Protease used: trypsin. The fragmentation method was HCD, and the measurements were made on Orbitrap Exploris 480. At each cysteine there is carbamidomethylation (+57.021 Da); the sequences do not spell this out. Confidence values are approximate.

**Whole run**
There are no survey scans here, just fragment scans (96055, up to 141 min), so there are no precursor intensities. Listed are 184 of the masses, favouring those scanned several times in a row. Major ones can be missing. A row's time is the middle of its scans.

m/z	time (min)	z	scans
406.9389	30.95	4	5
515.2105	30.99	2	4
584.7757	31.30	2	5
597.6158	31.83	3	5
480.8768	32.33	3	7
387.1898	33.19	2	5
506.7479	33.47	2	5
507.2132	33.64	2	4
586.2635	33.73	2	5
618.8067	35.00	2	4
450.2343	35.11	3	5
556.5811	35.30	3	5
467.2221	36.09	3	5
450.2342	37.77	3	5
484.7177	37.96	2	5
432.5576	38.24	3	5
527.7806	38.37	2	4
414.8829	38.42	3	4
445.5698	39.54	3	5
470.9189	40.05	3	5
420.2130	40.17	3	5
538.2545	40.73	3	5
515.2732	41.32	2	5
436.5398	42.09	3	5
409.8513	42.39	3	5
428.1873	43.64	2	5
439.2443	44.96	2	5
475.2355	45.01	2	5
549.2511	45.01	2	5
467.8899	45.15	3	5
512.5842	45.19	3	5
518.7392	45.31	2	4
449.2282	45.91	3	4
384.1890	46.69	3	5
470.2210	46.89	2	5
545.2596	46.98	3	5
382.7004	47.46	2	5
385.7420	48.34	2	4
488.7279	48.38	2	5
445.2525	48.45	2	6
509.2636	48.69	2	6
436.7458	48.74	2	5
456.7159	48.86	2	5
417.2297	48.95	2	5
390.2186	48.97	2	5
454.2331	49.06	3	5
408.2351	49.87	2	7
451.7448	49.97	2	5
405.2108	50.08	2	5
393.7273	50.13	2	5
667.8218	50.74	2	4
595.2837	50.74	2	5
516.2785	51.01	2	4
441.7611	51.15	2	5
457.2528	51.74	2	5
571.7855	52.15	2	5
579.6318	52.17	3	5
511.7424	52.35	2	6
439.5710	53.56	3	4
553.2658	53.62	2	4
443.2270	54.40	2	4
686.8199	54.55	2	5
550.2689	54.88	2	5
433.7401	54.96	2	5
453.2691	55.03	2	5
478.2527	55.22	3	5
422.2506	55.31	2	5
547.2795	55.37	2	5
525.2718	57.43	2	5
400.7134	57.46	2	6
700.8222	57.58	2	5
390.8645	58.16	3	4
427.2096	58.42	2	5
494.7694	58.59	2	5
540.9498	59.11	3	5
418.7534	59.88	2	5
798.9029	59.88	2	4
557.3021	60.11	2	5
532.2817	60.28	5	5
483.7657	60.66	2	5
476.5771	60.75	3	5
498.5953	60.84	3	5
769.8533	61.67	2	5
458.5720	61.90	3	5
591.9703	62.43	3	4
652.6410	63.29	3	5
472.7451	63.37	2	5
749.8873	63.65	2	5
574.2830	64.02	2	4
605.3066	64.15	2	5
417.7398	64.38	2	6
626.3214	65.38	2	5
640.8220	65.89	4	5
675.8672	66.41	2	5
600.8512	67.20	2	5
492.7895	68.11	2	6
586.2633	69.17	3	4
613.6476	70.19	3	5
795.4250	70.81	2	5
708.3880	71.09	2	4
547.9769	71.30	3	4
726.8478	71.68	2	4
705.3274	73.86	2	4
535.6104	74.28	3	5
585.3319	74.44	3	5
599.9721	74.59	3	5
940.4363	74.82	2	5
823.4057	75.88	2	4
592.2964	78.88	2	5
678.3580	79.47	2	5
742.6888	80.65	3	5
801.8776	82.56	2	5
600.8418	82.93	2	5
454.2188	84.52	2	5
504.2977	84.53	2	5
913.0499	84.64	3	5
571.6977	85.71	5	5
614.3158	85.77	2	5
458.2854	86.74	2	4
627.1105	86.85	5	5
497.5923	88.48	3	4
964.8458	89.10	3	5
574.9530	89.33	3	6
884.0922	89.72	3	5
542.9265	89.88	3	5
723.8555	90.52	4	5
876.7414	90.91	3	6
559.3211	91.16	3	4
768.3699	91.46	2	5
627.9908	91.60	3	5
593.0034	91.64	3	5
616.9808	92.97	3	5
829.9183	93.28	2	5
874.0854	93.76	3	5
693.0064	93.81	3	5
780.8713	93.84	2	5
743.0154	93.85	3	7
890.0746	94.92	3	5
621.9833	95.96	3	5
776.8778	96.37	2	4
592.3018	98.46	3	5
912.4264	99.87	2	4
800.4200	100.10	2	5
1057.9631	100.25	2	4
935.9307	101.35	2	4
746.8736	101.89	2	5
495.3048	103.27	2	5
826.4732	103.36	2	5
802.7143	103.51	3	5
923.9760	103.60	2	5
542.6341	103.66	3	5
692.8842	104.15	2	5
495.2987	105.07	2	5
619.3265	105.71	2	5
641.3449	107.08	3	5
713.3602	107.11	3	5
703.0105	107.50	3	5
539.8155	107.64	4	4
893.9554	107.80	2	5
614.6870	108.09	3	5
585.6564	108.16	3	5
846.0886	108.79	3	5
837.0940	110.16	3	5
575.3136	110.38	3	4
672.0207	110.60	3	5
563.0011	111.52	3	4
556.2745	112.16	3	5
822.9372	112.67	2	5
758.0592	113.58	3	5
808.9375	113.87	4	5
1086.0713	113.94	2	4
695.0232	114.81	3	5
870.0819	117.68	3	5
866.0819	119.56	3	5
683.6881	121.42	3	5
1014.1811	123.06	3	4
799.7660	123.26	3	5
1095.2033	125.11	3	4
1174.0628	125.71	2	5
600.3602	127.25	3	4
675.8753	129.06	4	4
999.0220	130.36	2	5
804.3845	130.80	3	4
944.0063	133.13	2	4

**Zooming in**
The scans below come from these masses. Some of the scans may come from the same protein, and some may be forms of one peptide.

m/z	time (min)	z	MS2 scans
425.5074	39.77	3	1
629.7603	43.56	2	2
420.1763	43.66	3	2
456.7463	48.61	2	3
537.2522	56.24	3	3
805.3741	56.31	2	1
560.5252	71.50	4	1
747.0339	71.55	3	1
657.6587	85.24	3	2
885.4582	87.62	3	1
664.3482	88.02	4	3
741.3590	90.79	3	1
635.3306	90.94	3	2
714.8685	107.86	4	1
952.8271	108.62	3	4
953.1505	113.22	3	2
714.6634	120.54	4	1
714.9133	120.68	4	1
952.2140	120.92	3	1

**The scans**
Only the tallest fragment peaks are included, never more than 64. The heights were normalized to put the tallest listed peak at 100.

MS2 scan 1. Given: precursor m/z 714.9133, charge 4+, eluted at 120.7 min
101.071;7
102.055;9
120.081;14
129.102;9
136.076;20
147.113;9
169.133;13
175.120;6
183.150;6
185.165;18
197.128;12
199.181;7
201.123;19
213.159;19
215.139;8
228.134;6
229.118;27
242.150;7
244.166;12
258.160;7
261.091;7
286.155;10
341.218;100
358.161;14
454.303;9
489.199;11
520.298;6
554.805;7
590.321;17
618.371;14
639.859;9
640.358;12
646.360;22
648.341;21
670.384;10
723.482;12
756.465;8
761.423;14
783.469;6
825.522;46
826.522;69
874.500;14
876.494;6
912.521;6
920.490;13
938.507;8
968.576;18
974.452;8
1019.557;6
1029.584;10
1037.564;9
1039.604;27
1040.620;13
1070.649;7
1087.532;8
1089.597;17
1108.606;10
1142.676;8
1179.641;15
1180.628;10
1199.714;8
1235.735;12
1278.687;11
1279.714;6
Leading candidate: IVTLHDASTVAAVIVEPVAGSTGVLIPPK at M+2 (0.99)
Protein: Omega-amino acid--pyruvate aminotransferase (opaB, Q1MDF1, Rhizobium johnstonii)
Fragment ions: imm(E) = 102.06 | y1-H2O = 129.10 | y1 = 147.11 | a2 = 185.17 | b2 = 213.16 | internal VAG = 228.13 | internal VAA = 242.15 | y2 = 244.17 | y3 = 341.22 | y4 = 454.30 | b11^2 = 554.81 | b12^2 = 590.32 | y13^2 = 618.37 | b13^2 = 639.86 | b13^2 M+1 = 640.36 | y7 = 723.48 | b9-H2O = 920.49 | b9 = 938.51 | y10 = 968.58 | b10-H2O = 1019.56 | b10 = 1037.56 | y11 = 1039.60 | b11 = 1108.61 | b12 = 1179.64 | y13 = 1235.74 | b13 = 1278.69

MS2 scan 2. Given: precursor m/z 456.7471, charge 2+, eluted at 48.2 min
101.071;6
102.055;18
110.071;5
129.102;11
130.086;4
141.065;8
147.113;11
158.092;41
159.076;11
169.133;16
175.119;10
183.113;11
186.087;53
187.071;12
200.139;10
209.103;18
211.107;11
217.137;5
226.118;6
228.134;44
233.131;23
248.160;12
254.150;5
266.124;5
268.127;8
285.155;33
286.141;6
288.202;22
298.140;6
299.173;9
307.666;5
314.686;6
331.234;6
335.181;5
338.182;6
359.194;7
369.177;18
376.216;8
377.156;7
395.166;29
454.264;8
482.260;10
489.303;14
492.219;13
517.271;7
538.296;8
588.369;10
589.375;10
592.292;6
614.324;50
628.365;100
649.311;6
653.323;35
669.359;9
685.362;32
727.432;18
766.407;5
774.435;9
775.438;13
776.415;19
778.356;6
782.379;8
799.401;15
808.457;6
Leading candidate: LNAPNDLR (0.99)
Protein: Omega-amino acid--pyruvate aminotransferase (opaB, Q1MDF1, Rhizobium johnstonii)
Fragment ions: y1-NH3 = 158.09 | y1 = 175.12 | a2 = 200.14 | b2-NH3 = 211.11 | b2 = 228.13 | y2 = 288.20 | b3 = 299.17 | y5^2 = 307.67 | y4 = 517.27 | y5 = 614.32 | y6 = 685.36 | y7-NH3 = 782.38 | y7 = 799.40
Probably mixed in: NAVPAEALK [z=2] - y1 = 147.11 | b2 = 186.09 | b3 = 285.16 | y3 = 331.23 | y6 = 628.37 | b7 = 653.32 | y7 = 727.43 | b8 = 766.41

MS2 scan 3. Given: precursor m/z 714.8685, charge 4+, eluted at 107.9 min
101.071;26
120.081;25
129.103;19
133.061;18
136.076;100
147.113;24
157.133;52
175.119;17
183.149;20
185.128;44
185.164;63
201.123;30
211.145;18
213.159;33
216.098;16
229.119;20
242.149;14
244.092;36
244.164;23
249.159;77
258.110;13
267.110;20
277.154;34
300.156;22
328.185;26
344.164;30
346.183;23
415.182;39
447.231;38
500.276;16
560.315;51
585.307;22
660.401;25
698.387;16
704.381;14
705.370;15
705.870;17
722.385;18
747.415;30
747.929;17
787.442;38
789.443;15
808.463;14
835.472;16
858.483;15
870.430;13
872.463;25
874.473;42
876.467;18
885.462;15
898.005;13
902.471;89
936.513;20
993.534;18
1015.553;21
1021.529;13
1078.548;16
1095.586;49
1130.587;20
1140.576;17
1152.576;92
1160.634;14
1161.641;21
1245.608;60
Leading candidate: LVDIAPEGLNHVLYTNSGSESVETALK (0.60); or anything else (0.40)
Protein: Omega-amino acid--pyruvate aminotransferase (opaB, Q1MDF1, Rhizobium johnstonii), if the peptide is right
Fragment ions: y1-H2O = 129.10 | imm(Y) = 136.08 | y1 = 147.11 | a2 = 185.16 | b2 = 213.16 | b3 = 328.19 | y6 = 660.40 | y7 = 747.42 | y8 = 876.47
Probably mixed in: ALDDIDNLLTGNR [z=2] - y1 = 175.12 | b2 = 185.13 | b3 = 300.16 | y3 = 346.18 | b4 = 415.18 | y4 = 447.23 | y5 = 560.32 | y7 = 787.44 | y8 = 902.47 | y9 = 1015.55 | y11 = 1245.61

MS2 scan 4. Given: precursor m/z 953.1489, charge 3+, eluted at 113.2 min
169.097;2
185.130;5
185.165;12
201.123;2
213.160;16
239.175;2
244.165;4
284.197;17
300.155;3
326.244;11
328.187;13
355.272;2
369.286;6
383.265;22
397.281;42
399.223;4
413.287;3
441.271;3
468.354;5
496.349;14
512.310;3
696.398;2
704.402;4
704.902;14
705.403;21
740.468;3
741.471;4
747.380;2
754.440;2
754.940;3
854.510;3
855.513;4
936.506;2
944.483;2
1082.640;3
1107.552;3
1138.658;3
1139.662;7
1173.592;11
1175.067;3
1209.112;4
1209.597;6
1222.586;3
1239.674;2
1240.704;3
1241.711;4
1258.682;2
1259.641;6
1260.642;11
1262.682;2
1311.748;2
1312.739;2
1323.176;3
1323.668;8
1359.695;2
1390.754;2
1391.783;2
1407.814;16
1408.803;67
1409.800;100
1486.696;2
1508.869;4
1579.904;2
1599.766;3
Leading candidate: LVDIAPEGLNHVLYTN[+0.9840]SGSESVETALK (0.70); or anything else (0.30)
Protein: Omega-amino acid--pyruvate aminotransferase (opaB, Q1MDF1, Rhizobium johnstonii), if the peptide is right
Fragment ions: a2 = 185.17 | b2 = 213.16 | b3 = 328.19 | b4 = 441.27 | b5 = 512.31 | y11 = 1107.55 | y22^2 = 1173.59 | y23^2 = 1209.11 | y12 = 1222.59 | b12 = 1258.68 | y25^2 = 1323.18 | y25^2 M+1 = 1323.67 | y14 = 1486.70 | y15 = 1599.77

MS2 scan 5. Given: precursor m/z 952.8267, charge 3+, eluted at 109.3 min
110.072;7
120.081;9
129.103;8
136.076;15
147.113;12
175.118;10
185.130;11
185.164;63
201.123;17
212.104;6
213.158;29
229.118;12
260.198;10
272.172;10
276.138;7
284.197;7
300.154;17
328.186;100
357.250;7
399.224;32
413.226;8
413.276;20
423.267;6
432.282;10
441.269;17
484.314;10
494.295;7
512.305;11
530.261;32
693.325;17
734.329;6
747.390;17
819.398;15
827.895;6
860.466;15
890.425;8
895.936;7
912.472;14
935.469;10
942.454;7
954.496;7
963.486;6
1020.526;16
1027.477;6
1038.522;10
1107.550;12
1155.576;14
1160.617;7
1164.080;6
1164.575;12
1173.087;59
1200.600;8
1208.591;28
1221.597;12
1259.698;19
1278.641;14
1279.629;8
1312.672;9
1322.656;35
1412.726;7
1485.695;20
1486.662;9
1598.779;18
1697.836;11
Leading candidate: LVDIAPEGLNHVLYTNSGSESVETALK (0.99)
Protein: Omega-amino acid--pyruvate aminotransferase (opaB, Q1MDF1, Rhizobium johnstonii)
Fragment ions: imm(H) = 110.07 | y1-H2O = 129.10 | imm(Y) = 136.08 | y1 = 147.11 | internal IA = 185.13 | a2 = 185.16 | internal DI-CO = 201.12 | b2 = 213.16 | internal DI = 229.12 | y2 = 260.20 | internal DIA = 300.15 | b3 = 328.19 | internal VDIA = 399.22 | a4 = 413.28 | b4-H2O = 423.27 | y4 = 432.28 | b4 = 441.27 | a5 = 484.31 | b5-H2O = 494.30 | b5 = 512.31 | y9 = 963.49 | y10 = 1020.53 | y11 = 1107.55 | y22-H2O^2 = 1164.08 | y22-NH3^2 = 1164.58 | y22^2 = 1173.09 | y23^2 = 1208.59 | y12 = 1221.60 | y13 = 1322.66 | y14 = 1485.70 | y15 = 1598.78 | y16 = 1697.84

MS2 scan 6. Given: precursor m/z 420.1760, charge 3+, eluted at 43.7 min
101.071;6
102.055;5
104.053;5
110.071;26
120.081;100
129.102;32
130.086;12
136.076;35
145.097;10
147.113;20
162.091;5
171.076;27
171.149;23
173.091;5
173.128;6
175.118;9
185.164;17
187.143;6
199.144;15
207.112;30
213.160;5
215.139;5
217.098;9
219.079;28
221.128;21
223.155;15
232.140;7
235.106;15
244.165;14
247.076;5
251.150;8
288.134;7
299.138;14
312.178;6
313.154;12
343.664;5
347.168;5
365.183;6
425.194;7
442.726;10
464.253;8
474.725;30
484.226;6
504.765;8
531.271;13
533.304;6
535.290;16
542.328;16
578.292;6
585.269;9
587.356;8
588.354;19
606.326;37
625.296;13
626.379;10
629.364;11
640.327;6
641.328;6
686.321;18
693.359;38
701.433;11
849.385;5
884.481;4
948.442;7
Leading candidate: DMYYTTHDGR (0.99)
Protein: Omega-amino acid--pyruvate aminotransferase (opaB, Q1MDF1, Rhizobium johnstonii)
Fragment ions: imm(M) = 104.05 | imm(H) = 110.07 | imm(Y) = 136.08 | y1 = 175.12 | a2 = 219.08 | y2 = 232.14 | b2 = 247.08 | y6^2 = 343.66 | y3 = 347.17 | y7^2 = 425.19 | y4 = 484.23 | y5 = 585.27 | y6 = 686.32 | y7 = 849.39
Probably mixed in: FSAAVM[+15.9949]AK [z=2] - y1 = 147.11 | b2 = 235.11 | y3 = 365.18 | y4 = 464.25 | y5 = 535.29 | y6 = 606.33 | y7 = 693.36

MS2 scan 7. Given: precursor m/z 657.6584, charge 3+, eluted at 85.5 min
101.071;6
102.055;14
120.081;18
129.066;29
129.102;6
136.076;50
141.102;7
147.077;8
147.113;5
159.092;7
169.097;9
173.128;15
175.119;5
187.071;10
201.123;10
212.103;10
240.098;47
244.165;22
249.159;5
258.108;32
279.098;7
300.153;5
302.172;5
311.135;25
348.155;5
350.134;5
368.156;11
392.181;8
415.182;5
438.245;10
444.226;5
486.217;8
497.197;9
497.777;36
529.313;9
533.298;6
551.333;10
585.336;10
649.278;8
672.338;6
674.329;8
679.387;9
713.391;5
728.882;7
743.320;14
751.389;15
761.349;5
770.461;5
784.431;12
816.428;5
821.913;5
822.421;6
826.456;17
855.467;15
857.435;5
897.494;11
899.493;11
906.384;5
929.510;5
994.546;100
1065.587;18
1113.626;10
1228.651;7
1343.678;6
Leading candidate: EQAGELDYAPAFQLGHPK (0.99)
Protein: Omega-amino acid--pyruvate aminotransferase (opaB, Q1MDF1, Rhizobium johnstonii)
Fragment ions: imm(Q) = 101.07 | a1 = 102.06 | imm(F) = 120.08 | internal AG = 129.07 | y1-H2O = 129.10 | imm(Y) = 136.08 | internal AP-CO = 141.10 | y1 = 147.11 | internal AP = 169.10 | internal GE = 187.07 | b2-H2O = 240.10 | y2 = 244.17 | b2 = 258.11 | internal DY = 279.10 | internal GEL = 300.15 | b3-H2O = 311.14 | internal DYA = 350.13 | b4-H2O = 368.16 | internal LDY = 392.18 | internal GELD = 415.18 | y4 = 438.25 | internal PAFQ = 444.23 | b5-H2O = 497.20 | y9^2 = 497.78 | y10^2 = 533.30 | y5 = 551.33 | y12^2 = 672.34 | y6 = 679.39 | y13^2 = 728.88 | b7 = 743.32 | y15^2 = 821.91 | y15^2 M+1 = 822.42 | y7 = 826.46 | y16^2 = 857.44 | y8 = 897.49 | b8 = 906.38 | y9 = 994.55 | y10 = 1065.59 | y11 = 1228.65 | y12 = 1343.68
Probably mixed in: EAFLAAQPELAR [z=2] - y1 = 175.12 | b3 = 348.16 | y5 = 585.34 | y6 = 713.39 | y7 = 784.43 | y8 = 855.47

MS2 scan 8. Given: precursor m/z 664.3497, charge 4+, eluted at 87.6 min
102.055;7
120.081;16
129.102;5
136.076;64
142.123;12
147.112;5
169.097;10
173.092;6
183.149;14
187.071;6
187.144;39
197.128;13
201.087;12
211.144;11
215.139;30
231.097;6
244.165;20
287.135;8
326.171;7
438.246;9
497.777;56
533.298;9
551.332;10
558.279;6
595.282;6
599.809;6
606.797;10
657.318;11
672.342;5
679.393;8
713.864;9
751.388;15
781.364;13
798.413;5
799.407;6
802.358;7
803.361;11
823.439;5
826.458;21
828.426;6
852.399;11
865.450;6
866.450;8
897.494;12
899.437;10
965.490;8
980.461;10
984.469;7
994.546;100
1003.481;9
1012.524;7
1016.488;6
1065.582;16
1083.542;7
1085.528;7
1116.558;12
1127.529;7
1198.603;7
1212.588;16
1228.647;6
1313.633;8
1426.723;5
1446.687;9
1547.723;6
Against scan 7, this peptide measures about 683.42 Da heavier. Recurring here: scan 7's y7, y8, y9, y9^2, y10, y10^2, y11 and y12^2. Moved by the same mass: scan 7's b7 to 1426.72 (b13 here).
Leading candidate: ITEAIREQAGELDYAPAFQLGHPK (0.90)
Protein: Omega-amino acid--pyruvate aminotransferase (opaB, Q1MDF1, Rhizobium johnstonii)
Fragment ions: imm(E) = 102.06 | imm(F) = 120.08 | y1-H2O = 129.10 | imm(Y) = 136.08 | y1 = 147.11 | internal AP = 169.10 | internal EA-CO = 173.09 | internal GE = 187.07 | a2 = 187.14 | b2-H2O = 197.13 | internal EA = 201.09 | b2 = 215.14 | internal TE = 231.10 | y2 = 244.17 | b3-H2O = 326.17 | y4 = 438.25 | y9^2 = 497.78 | y10^2 = 533.30 | y5 = 551.33 | b11^2 = 599.81 | y12^2 = 672.34 | y6 = 679.39 | b13^2 = 713.86 | y7 = 826.46 | y8 = 897.49 | y9 = 994.55 | y10 = 1065.58 | b11 = 1198.60 | y11 = 1228.65 | b13 = 1426.72

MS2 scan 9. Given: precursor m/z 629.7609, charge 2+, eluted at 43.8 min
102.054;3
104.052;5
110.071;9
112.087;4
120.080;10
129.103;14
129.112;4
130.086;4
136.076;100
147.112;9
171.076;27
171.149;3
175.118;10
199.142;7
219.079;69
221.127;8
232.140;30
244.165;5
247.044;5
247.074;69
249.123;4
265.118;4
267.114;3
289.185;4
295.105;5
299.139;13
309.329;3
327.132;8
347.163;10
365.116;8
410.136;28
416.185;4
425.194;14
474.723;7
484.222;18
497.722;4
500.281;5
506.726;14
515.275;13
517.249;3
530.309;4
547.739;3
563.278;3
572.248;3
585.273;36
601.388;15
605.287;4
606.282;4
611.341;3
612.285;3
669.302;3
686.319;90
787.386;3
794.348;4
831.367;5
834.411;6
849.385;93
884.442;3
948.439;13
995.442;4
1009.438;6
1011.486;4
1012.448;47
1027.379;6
Same neutral mass as scan 6, at another charge and at about the same time. Recurring here: scan 6's y1, y2, y3, y4, y5, y6, y7 and y7^2.
Leading candidate: DMYYTTHDGR (0.99)
Protein: Omega-amino acid--pyruvate aminotransferase (opaB, Q1MDF1, Rhizobium johnstonii)
Fragment ions: imm(M) = 104.05 | imm(H) = 110.07 | imm(R-NH3) = 112.09 | imm(R) = 129.11 | imm(Y) = 136.08 | y1 = 175.12 | a2 = 219.08 | y2 = 232.14 | b2 = 247.07 | internal YT = 265.12 | internal YY-CO = 299.14 | internal YY = 327.13 | y3 = 347.16 | b3 = 410.14 | y7-H2O^2 = 416.19 | y7^2 = 425.19 | y4 = 484.22 | y8-H2O^2 = 497.72 | y8^2 = 506.73 | y9^2 = 572.25 | y5 = 585.27 | y6 = 686.32 | y7-H2O = 831.37 | y7 = 849.39 | y8 = 1012.45 | b8 = 1027.38

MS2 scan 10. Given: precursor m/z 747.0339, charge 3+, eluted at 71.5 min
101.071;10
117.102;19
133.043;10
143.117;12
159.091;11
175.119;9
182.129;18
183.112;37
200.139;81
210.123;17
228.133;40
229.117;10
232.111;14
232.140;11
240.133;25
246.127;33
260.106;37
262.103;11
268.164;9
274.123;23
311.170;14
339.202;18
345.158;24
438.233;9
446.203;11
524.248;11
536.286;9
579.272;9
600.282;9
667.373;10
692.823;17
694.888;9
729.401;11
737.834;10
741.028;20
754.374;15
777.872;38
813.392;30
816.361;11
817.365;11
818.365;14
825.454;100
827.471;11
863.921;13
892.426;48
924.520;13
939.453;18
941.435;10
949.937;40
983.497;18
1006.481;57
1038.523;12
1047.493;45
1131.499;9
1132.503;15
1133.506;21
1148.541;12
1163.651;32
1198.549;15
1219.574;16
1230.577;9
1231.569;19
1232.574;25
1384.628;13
Leading candidate: QVLDGTAGLWCVNAGHCRPK (0.99)
Protein: Omega-amino acid--pyruvate aminotransferase (opaB, Q1MDF1, Rhizobium johnstonii)
Fragment ions: a1 = 101.07 | imm(C(cam)) = 133.04 | imm(W) = 159.09 | a2 = 200.14 | b2-H2O = 210.12 | b2 = 228.13 | internal LD = 229.12 | internal CV-CO = 232.11 | internal CV = 260.11 | b4-H2O = 438.23 | y11^2 = 692.82 | precursor-H2O^3 = 741.03 | y6 = 754.37 | y13^2 = 777.87 | y14^2 = 813.39 | y15^2 = 863.92 | y16^2 = 892.43 | y8 = 939.45 | y17^2 = 949.94 | y18^2 = 1006.48 | y9 = 1038.52 | y19-NH3^2 = 1047.49 | y10 = 1198.55 | y11 = 1384.63

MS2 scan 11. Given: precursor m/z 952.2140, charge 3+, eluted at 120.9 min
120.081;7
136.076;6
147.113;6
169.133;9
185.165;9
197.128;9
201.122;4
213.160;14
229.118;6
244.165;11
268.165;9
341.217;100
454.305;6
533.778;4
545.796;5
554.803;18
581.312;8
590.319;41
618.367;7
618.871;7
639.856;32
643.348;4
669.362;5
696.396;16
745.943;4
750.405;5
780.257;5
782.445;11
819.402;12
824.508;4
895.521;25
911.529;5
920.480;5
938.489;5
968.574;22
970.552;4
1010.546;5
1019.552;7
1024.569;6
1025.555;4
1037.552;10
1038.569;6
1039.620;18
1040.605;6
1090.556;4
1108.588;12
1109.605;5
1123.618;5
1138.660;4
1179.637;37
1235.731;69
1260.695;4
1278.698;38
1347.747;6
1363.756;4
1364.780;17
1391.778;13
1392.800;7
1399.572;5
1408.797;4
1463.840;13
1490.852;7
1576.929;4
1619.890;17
Leading candidate: IVTLHDASTVAAVIVEPVAGSTGVLIPPK (0.99)
Protein: Omega-amino acid--pyruvate aminotransferase (opaB, Q1MDF1, Rhizobium johnstonii)
Fragment ions: y1 = 147.11 | internal PV-CO = 169.13 | a2 = 185.17 | internal PV = 197.13 | internal VT = 201.12 | b2 = 213.16 | internal VE = 229.12 | y2 = 244.17 | internal PVA = 268.17 | y3 = 341.22 | y4 = 454.31 | b11-H2O^2 = 545.80 | b11^2 = 554.80 | b12-H2O^2 = 581.31 | b12^2 = 590.32 | y13^2 = 618.37 | y13^2 M+1 = 618.87 | b13^2 = 639.86 | b14^2 = 696.40 | b15^2 = 745.94 | b7 = 750.41 | b9-H2O = 920.48 | b9 = 938.49 | y10 = 968.57 | b10-H2O = 1019.55 | b10 = 1037.55 | y11 = 1039.62 | b11 = 1108.59 | b12 = 1179.64 | y13 = 1235.73 | b13-H2O = 1260.70 | b13 = 1278.70 | y14-NH3 = 1347.75 | y14 = 1364.78 | b14 = 1391.78 | y15 = 1463.84 | b15 = 1490.85 | y16 = 1576.93 | b16 = 1619.89

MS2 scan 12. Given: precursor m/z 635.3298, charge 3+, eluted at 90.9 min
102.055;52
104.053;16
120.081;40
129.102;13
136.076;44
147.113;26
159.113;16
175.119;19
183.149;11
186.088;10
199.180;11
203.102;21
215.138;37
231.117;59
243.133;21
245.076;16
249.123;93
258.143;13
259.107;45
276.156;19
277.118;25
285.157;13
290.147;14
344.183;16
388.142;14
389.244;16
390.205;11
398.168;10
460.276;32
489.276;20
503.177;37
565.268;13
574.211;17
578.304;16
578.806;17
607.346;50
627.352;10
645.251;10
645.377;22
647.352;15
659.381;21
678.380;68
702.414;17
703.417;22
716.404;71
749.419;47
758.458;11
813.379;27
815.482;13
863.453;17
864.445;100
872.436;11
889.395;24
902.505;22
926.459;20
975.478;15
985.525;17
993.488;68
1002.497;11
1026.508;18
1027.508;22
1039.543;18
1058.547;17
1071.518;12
Leading candidate: GYHGVNFGGISVGGIVTNR (0.90)
Protein: Omega-amino acid--pyruvate aminotransferase (opaB, Q1MDF1, Rhizobium johnstonii)
Fragment ions: imm(F) = 120.08 | imm(Y) = 136.08 | y1 = 175.12 | y3 = 390.21 | y4 = 489.28 | y6 = 659.38 | y7 = 716.40 | y8 = 815.48 | b9 = 889.40 | y9 = 902.51
Probably mixed in: EFEDAAFALEK [z=2] - y1 = 147.11 | y2 = 276.16 | b2 = 277.12 | y4 = 460.28 | y5 = 607.35 | y6 = 678.38 | y7 = 749.42 | y8 = 864.45 | y9 = 993.49

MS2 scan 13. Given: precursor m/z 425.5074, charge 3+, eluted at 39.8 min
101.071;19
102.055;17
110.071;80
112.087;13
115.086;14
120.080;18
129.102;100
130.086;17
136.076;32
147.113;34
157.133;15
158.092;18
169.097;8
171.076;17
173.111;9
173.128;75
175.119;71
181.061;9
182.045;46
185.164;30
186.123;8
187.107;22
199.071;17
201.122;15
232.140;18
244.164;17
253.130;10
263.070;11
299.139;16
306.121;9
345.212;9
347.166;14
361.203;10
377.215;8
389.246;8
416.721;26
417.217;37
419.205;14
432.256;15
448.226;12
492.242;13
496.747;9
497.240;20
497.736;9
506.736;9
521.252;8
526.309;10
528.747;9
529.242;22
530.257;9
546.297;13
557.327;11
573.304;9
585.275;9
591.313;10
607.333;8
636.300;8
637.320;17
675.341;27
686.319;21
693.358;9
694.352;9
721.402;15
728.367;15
Compared with scan 9, this peptide measures about 15.99 Da heavier. Shared peaks include that scan's y1, y2, y3, y5 and y6. Moved by the same mass: that scan's b2 to 263.07.
Leading candidate: DM[+15.9949]YYTTHDGR (0.99)
Protein: Omega-amino acid--pyruvate aminotransferase (opaB, Q1MDF1, Rhizobium johnstonii)
Fragment ions: imm(H) = 110.07 | imm(R-NH3) = 112.09 | imm(Y) = 136.08 | y1-NH3 = 158.09 | y1 = 175.12 | b2-CH4SO = 199.07 | y2 = 232.14 | b2 = 263.07 | y3 = 347.17 | y5 = 585.28 | y6 = 686.32

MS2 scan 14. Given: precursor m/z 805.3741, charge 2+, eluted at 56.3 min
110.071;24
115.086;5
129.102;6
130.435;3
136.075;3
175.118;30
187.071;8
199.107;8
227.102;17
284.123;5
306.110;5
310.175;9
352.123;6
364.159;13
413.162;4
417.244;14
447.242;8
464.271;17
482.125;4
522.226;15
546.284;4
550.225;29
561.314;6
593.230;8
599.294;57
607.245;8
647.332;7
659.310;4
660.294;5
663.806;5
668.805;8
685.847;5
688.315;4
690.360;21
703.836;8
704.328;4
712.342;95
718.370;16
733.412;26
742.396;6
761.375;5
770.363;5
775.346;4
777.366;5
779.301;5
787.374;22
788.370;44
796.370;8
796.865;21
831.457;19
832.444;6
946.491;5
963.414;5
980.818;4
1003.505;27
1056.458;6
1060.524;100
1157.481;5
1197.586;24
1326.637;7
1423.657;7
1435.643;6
Leading candidate: GEPEHGGDIATELER (0.99)
Protein: Omega-amino acid--pyruvate aminotransferase (opaB, Q1MDF1, Rhizobium johnstonii)
Fragment ions: imm(H) = 110.07 | y1 = 175.12 | b2 = 187.07 | internal EP-CO = 199.11 | internal EP = 227.10 | b3 = 284.12 | internal PEH = 364.16 | b4 = 413.16 | y3 = 417.24 | a5 = 522.23 | y4 = 546.28 | b5 = 550.23 | internal PEHGGD = 593.23 | y11^2 = 599.29 | b6 = 607.25 | y5 = 647.33 | y13-NH3^2 = 703.84 | y13^2 = 712.34 | y6 = 718.37 | b8 = 779.30 | precursor-H2O^2 = 796.37 | precursor-NH3^2 = 796.87 | y7 = 831.46 | y8 = 946.49 | b10 = 963.41 | y9 = 1003.51 | y10 = 1060.52 | y11 = 1197.59 | y12 = 1326.64 | b14 = 1435.64

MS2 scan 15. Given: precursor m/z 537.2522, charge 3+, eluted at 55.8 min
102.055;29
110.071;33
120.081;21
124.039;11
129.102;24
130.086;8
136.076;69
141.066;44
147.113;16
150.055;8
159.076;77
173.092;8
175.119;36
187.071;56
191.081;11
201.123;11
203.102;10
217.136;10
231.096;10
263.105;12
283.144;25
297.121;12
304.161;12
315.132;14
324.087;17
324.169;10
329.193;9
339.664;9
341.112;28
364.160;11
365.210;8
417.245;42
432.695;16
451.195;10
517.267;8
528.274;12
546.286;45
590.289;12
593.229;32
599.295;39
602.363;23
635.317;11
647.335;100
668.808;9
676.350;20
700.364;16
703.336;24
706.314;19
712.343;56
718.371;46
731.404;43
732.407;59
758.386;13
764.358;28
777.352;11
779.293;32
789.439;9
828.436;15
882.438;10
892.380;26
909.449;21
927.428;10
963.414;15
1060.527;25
The same neutral mass as scan 14, in a different charge state and at about the same time. The peaks in common include scan 14's y1, y3, y4, y5, y6, y10, y11^2 and y13^2.
Leading candidate: GEPEHGGDIATELER (0.99)
Protein: Omega-amino acid--pyruvate aminotransferase (opaB, Q1MDF1, Rhizobium johnstonii)
Fragment ions: imm(E) = 102.06 | imm(H) = 110.07 | a2 = 159.08 | internal AT = 173.09 | y1 = 175.12 | b2 = 187.07 | internal TE-CO = 203.10 | internal TE = 231.10 | y2 = 304.16 | y5^2 = 324.17 | internal PEH = 364.16 | y3 = 417.25 | y4-H2O = 528.27 | y4 = 546.29 | y11-H2O^2 = 590.29 | internal PEHGGD = 593.23 | y11^2 = 599.30 | y5 = 647.34 | y6-H2O = 700.36 | y13-H2O^2 = 703.34 | y13^2 = 712.34 | y6 = 718.37 | b8 = 779.29 | b9 = 892.38 | b10 = 963.41 | y10 = 1060.53

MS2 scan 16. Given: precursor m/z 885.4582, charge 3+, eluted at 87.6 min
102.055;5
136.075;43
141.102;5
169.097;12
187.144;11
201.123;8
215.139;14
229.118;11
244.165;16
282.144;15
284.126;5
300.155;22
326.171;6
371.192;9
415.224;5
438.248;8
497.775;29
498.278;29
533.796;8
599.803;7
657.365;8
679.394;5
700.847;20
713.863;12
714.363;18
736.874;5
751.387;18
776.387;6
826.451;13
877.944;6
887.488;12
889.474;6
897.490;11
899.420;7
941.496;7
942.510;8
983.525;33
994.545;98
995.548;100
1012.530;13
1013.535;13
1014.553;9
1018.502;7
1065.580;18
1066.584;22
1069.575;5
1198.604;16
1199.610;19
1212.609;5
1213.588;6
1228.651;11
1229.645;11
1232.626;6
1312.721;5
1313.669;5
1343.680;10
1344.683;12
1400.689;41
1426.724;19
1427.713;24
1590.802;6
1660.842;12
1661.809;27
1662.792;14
Same neutral mass as scan 8, at another charge and at about the same time. Recurring here: that scan's y4, y6, y7, y8, y9, y9^2, y10 and y11.
Leading candidate: ITEAIREQAGELDYAPAFQLGHPK (0.99)
Protein: Omega-amino acid--pyruvate aminotransferase (opaB, Q1MDF1, Rhizobium johnstonii)
Fragment ions: imm(E) = 102.06 | imm(Y) = 136.08 | a2 = 187.14 | b2 = 215.14 | y2 = 244.17 | b3-H2O = 326.17 | b4 = 415.22 | y4 = 438.25 | y9^2 = 497.78 | y9^2 M+1 = 498.28 | b11^2 = 599.80 | y6 = 679.39 | b13^2 = 713.86 | b13^2 M+1 = 714.36 | y7 = 826.45 | y8 = 897.49 | b8 = 941.50 | y9 = 994.55 | y9 M+1 = 995.55 | b9 = 1012.53 | b9 M+1 = 1013.54 | y10 = 1065.58 | y10 M+1 = 1066.58 | b10 = 1069.58 | b11 = 1198.60 | b11 M+1 = 1199.61 | y11 = 1228.65 | y11 M+1 = 1229.65 | y12 = 1343.68 | y12 M+1 = 1344.68 | b13 = 1426.72 | b15 = 1660.84
Probably mixed in: EVAAPADVEINDELASK [z=2] - b2 = 229.12 | b3 = 300.16 | b4 = 371.19 | y9 = 1018.50 | y13 = 1400.69

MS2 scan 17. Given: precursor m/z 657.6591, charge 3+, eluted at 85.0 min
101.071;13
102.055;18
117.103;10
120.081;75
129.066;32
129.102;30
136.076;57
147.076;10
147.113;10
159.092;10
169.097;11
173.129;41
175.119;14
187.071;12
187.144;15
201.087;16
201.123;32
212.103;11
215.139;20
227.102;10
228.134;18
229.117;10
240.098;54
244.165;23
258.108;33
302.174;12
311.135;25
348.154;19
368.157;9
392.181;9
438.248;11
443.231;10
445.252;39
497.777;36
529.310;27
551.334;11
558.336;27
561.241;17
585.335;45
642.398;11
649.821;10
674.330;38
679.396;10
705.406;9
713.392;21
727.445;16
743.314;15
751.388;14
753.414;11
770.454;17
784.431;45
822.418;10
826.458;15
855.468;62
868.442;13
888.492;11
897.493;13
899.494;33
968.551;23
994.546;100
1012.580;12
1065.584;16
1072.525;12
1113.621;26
Same precursor as scan 7 and at about the same time. Shared peaks include scan 7's y2, y4, y5, y7, y8, y9, y9^2 and y10.
Leading candidate: EQAGELDYAPAFQLGHPK (0.99)
Protein: Omega-amino acid--pyruvate aminotransferase (opaB, Q1MDF1, Rhizobium johnstonii)
Fragment ions: imm(Q) = 101.07 | a1 = 102.06 | imm(F) = 120.08 | y1-H2O = 129.10 | imm(Y) = 136.08 | y1 = 147.11 | b2-H2O = 240.10 | y2 = 244.17 | b2 = 258.11 | b3-H2O = 311.14 | b4-H2O = 368.16 | internal LDY = 392.18 | y4 = 438.25 | y9^2 = 497.78 | y5 = 551.33 | b7 = 743.31 | y7 = 826.46 | y8 = 897.49 | y9 = 994.55 | y10 = 1065.58
Probably mixed in: EAFLAAQPELAR [z=2] - y1 = 175.12 | b2 = 201.09 | b3 = 348.15 | y5 = 585.34 | y6 = 713.39 | y7 = 784.43 | y8 = 855.47 | y9 = 968.55

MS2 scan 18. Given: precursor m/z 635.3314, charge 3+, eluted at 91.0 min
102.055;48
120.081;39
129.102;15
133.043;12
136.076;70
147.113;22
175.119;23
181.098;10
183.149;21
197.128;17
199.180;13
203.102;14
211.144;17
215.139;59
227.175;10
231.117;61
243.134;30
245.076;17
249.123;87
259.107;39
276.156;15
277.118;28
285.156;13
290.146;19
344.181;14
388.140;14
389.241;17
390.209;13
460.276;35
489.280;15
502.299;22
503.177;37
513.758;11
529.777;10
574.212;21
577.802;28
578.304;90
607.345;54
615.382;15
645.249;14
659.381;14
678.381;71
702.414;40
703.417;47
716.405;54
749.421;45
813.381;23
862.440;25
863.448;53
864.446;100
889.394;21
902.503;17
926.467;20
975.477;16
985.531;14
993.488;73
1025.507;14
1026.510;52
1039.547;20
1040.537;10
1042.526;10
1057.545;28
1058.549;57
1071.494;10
Same precursor as scan 12 and at about the same time. Recurring here: scan 12's b9, y1, y3, y4, y6, y7 and y9.
Leading candidate: GYHGVNFGGISVGGIVTNR (0.90)
Protein: Omega-amino acid--pyruvate aminotransferase (opaB, Q1MDF1, Rhizobium johnstonii)
Fragment ions: imm(F) = 120.08 | imm(Y) = 136.08 | y1 = 175.12 | y3 = 390.21 | y4 = 489.28 | y6 = 659.38 | y7 = 716.41 | b9 = 889.39 | y9 = 902.50 | b11-H2O = 1071.49
Probably mixed in: EFEDAAFALEK [z=2] - y1 = 147.11 | y2 = 276.16 | b2 = 277.12 | y3 = 389.24 | y4 = 460.28 | y5 = 607.35 | y6 = 678.38 | y7 = 749.42 | y8 = 864.45 | y9 = 993.49

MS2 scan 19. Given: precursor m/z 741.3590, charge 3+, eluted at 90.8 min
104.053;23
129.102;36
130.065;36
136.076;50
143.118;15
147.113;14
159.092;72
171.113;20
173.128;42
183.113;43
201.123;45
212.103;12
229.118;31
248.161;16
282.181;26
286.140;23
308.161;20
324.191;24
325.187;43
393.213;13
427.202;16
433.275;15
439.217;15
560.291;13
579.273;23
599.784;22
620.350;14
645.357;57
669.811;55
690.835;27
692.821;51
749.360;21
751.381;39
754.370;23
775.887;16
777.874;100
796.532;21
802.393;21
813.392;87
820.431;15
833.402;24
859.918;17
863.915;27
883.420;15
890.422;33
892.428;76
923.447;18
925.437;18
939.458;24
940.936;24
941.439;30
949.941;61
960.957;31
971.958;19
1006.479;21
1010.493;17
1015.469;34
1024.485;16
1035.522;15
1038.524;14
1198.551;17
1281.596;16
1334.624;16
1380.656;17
Compared with scan 10, this peptide measures about 17.02 Da lighter. Shared peaks include scan 10's y10, y11^2, y13^2, y14^2, y15^2, y16^2, y17^2 and y18^2.
Leading candidate: [-17.0265]-QVLDGTAGLWCVNAGHCRPK (0.99)
Protein: Omega-amino acid--pyruvate aminotransferase (opaB, Q1MDF1, Rhizobium johnstonii)
Fragment ions: y1-H2O = 129.10 | internal GL-CO = 143.12 | y1 = 147.11 | imm(W) = 159.09 | internal GL = 171.11 | a2 = 183.11 | internal LD-CO = 201.12 | internal LD = 229.12 | internal LDG = 286.14 | b3 = 324.19 | b4 = 439.22 | y4 = 560.29 | b6-H2O = 579.27 | y10^2 = 599.78 | y11^2 = 692.82 | y12^2 = 749.36 | y6 = 754.37 | y13^2 = 777.87 | y14^2 = 813.39 | y15^2 = 863.92 | y16-H2O^2 = 883.42 | y16^2 = 892.43 | y8 = 939.46 | y17-H2O^2 = 940.94 | y17-H2O^2 M+1 = 941.44 | y17^2 = 949.94 | y18^2 = 1006.48 | y9 = 1038.52 | y10 = 1198.55
Probably mixed in: NPIPPTMWSYNDAVVDDKYDPDASKK [z=4] - b2 = 212.10 | b3 = 325.19 | y4 = 433.28 | y6 = 645.36 | b7 = 751.38 | y8 = 923.45 | b9 = 1024.49 | y11 = 1281.60 | y12 = 1380.66

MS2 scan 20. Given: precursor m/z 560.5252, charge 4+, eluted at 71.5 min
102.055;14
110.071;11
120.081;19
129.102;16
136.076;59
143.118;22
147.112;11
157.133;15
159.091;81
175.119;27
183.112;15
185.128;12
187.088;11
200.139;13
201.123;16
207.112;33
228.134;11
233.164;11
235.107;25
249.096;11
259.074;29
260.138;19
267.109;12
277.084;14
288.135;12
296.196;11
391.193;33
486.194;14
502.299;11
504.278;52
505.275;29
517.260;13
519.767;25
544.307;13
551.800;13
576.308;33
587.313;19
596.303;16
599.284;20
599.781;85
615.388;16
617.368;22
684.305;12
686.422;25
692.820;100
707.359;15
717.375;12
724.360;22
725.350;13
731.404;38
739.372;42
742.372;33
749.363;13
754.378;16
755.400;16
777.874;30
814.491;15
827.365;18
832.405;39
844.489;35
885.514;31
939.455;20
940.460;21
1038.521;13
The same neutral mass as scan 10, in a different charge state and at about the same time. Recurring here: scan 10's b2, y6, y8, y9, y11^2 and y13^2.
Leading candidate: QVLDGTAGLWCVNAGHCRPK (0.90)
Protein: Omega-amino acid--pyruvate aminotransferase (opaB, Q1MDF1, Rhizobium johnstonii)
Fragment ions: imm(H) = 110.07 | y1-H2O = 129.10 | y1 = 147.11 | imm(W) = 159.09 | a2 = 200.14 | b2 = 228.13 | y9^2 = 519.77 | b6-H2O = 596.30 | y10^2 = 599.78 | y11-NH3^2 = 684.31 | y11^2 = 692.82 | b8-H2O = 724.36 | b8-NH3 = 725.35 | b8 = 742.37 | y12^2 = 749.36 | y6 = 754.38 | y13^2 = 777.87 | y8 = 939.46 | y9 = 1038.52
Probably mixed in: LSAEAEPEIYATTQR [z=3] - y1 = 175.12 | b2 = 201.12 | y4 = 505.28 | y5 = 576.31 | y6 = 739.37 | b9 = 940.46

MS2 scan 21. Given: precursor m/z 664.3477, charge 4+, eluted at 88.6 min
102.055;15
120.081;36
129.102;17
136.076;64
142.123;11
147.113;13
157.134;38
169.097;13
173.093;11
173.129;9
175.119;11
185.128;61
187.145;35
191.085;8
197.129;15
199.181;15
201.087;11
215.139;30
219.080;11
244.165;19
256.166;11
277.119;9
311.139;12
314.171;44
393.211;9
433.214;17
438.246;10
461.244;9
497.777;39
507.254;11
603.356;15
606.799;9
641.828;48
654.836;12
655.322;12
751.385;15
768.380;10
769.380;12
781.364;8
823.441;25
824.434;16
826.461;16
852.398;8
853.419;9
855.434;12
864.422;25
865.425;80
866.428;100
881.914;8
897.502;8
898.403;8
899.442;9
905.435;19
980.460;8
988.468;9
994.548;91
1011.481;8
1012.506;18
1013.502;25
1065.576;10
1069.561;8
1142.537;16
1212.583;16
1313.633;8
The same precursor as scan 8. Shared peaks include that scan's y1, y2, y4, y7, y8, y9, y9^2 and y10.
Leading candidate: ITEAIREQAGELDYAPAFQLGHPK (0.90)
Protein: Omega-amino acid--pyruvate aminotransferase (opaB, Q1MDF1, Rhizobium johnstonii)
Fragment ions: imm(E) = 102.06 | imm(F) = 120.08 | y1-H2O = 129.10 | imm(Y) = 136.08 | y1 = 147.11 | a2 = 187.15 | b2-H2O = 197.13 | b2 = 215.14 | y2 = 244.17 | internal EAI = 314.17 | y4 = 438.25 | y9^2 = 497.78 | y7 = 826.46 | y8 = 897.50 | y9 = 994.55 | y10 = 1065.58 | b10 = 1069.56

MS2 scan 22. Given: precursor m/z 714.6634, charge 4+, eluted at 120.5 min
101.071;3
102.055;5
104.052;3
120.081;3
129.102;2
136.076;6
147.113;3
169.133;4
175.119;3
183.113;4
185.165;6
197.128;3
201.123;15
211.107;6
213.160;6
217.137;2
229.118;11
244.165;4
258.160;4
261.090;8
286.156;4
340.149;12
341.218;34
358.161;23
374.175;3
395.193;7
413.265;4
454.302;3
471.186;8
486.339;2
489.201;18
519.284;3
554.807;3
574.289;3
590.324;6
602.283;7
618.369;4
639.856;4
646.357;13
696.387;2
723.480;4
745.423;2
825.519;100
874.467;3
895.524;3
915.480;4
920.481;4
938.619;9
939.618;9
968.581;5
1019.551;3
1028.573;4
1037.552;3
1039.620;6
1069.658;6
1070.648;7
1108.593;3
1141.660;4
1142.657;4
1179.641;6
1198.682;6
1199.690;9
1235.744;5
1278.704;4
Leading candidate: IVTLHDASTVAAVIVEPVAGSTGVLIPPK at M+1 (0.99)
Protein: Omega-amino acid--pyruvate aminotransferase (opaB, Q1MDF1, Rhizobium johnstonii)
Fragment ions: imm(E) = 102.06 | y1-H2O = 129.10 | y1 = 147.11 | a2 = 185.17 | b2 = 213.16 | y2 = 244.17 | y3 = 341.22 | y4 = 454.30 | b10^2 = 519.28 | b11^2 = 554.81 | b12^2 = 590.32 | y13^2 = 618.37 | b13^2 = 639.86 | b14^2 = 696.39 | y7 = 723.48 | b9-H2O = 920.48 | y10 = 968.58 | b10-H2O = 1019.55 | b10 = 1037.55 | y11 = 1039.62 | b11 = 1108.59 | b12 = 1179.64 | y13 = 1235.74 | b13 = 1278.70

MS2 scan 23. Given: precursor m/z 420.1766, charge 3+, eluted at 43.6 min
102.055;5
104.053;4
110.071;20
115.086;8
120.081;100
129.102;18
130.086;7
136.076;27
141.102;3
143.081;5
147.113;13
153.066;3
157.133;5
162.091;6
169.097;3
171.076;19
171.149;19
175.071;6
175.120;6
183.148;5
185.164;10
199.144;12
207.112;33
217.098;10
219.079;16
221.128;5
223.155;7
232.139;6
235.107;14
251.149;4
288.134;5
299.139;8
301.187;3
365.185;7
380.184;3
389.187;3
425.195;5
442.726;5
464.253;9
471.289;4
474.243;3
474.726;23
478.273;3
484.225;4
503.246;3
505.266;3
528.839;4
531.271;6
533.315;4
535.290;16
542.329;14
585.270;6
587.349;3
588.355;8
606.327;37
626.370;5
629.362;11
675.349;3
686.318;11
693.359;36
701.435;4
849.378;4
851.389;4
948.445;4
The same neutral mass as scan 9, at another charge and at about the same time. The peaks in common include that scan's y1, y2, y4, y5, y6, y7 and y7^2.
Leading candidate: DMYYTTHDGR (0.99)
Protein: Omega-amino acid--pyruvate aminotransferase (opaB, Q1MDF1, Rhizobium johnstonii)
Fragment ions: imm(M) = 104.05 | imm(H) = 110.07 | imm(Y) = 136.08 | y1 = 175.12 | a2 = 219.08 | y2 = 232.14 | y7^2 = 425.20 | y4 = 484.23 | y5 = 585.27 | y6 = 686.32 | y7 = 849.38
Probably mixed in: FSAAVM[+15.9949]AK [z=2] - y1 = 147.11 | b2 = 235.11 | y3 = 365.19 | y4 = 464.25 | y5 = 535.29 | y6 = 606.33 | y7 = 693.36

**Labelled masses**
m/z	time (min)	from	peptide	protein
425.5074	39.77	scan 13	DM[+15.9949]YYTTHDGR	opaB
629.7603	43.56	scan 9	DMYYTTHDGR	opaB
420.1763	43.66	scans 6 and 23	DMYYTTHDGR	opaB
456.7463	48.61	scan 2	LNAPNDLR	opaB
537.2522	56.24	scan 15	GEPEHGGDIATELER	opaB
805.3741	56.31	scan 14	GEPEHGGDIATELER	opaB
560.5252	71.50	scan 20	QVLDGTAGLWCVNAGHCRPK	opaB
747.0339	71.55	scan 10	QVLDGTAGLWCVNAGHCRPK	opaB
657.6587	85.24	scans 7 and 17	EQAGELDYAPAFQLGHPK	opaB
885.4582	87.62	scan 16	ITEAIREQAGELDYAPAFQLGHPK	opaB
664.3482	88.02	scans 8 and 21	ITEAIREQAGELDYAPAFQLGHPK	opaB
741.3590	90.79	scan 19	[-17.0265]-QVLDGTAGLWCVNAGHCRPK	opaB
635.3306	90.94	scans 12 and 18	GYHGVNFGGISVGGIVTNR	opaB
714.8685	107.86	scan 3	LVDIAPEGLNHVLYTNSGSESVETALK (uncertain)	opaB, if the peptide is right
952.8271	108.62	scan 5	LVDIAPEGLNHVLYTNSGSESVETALK	opaB
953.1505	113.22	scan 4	LVDIAPEGLNHVLYTN[+0.9840]SGSESVETALK (uncertain)	opaB, if the peptide is right
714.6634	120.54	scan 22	IVTLHDASTVAAVIVEPVAGSTGVLIPPK at M+1	opaB
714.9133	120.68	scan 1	IVTLHDASTVAAVIVEPVAGSTGVLIPPK at M+2	opaB
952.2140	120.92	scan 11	IVTLHDASTVAAVIVEPVAGSTGVLIPPK	opaB

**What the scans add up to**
- Scans 1, 2, 5, 6, 7, 8, 9, 10, 11, 12, 13, 14, 15, 16, 17, 18, 19, 20, 21, 22 and 23: 9 peptides of Omega-amino acid--pyruvate aminotransferase (opaB, Q1MDF1, Rhizobium johnstonii). These scans cover residues 21-28, 52-105, 113-139, 162-180 and 207-250 of its 457 residues. Scans 3 and 4 may belong here too.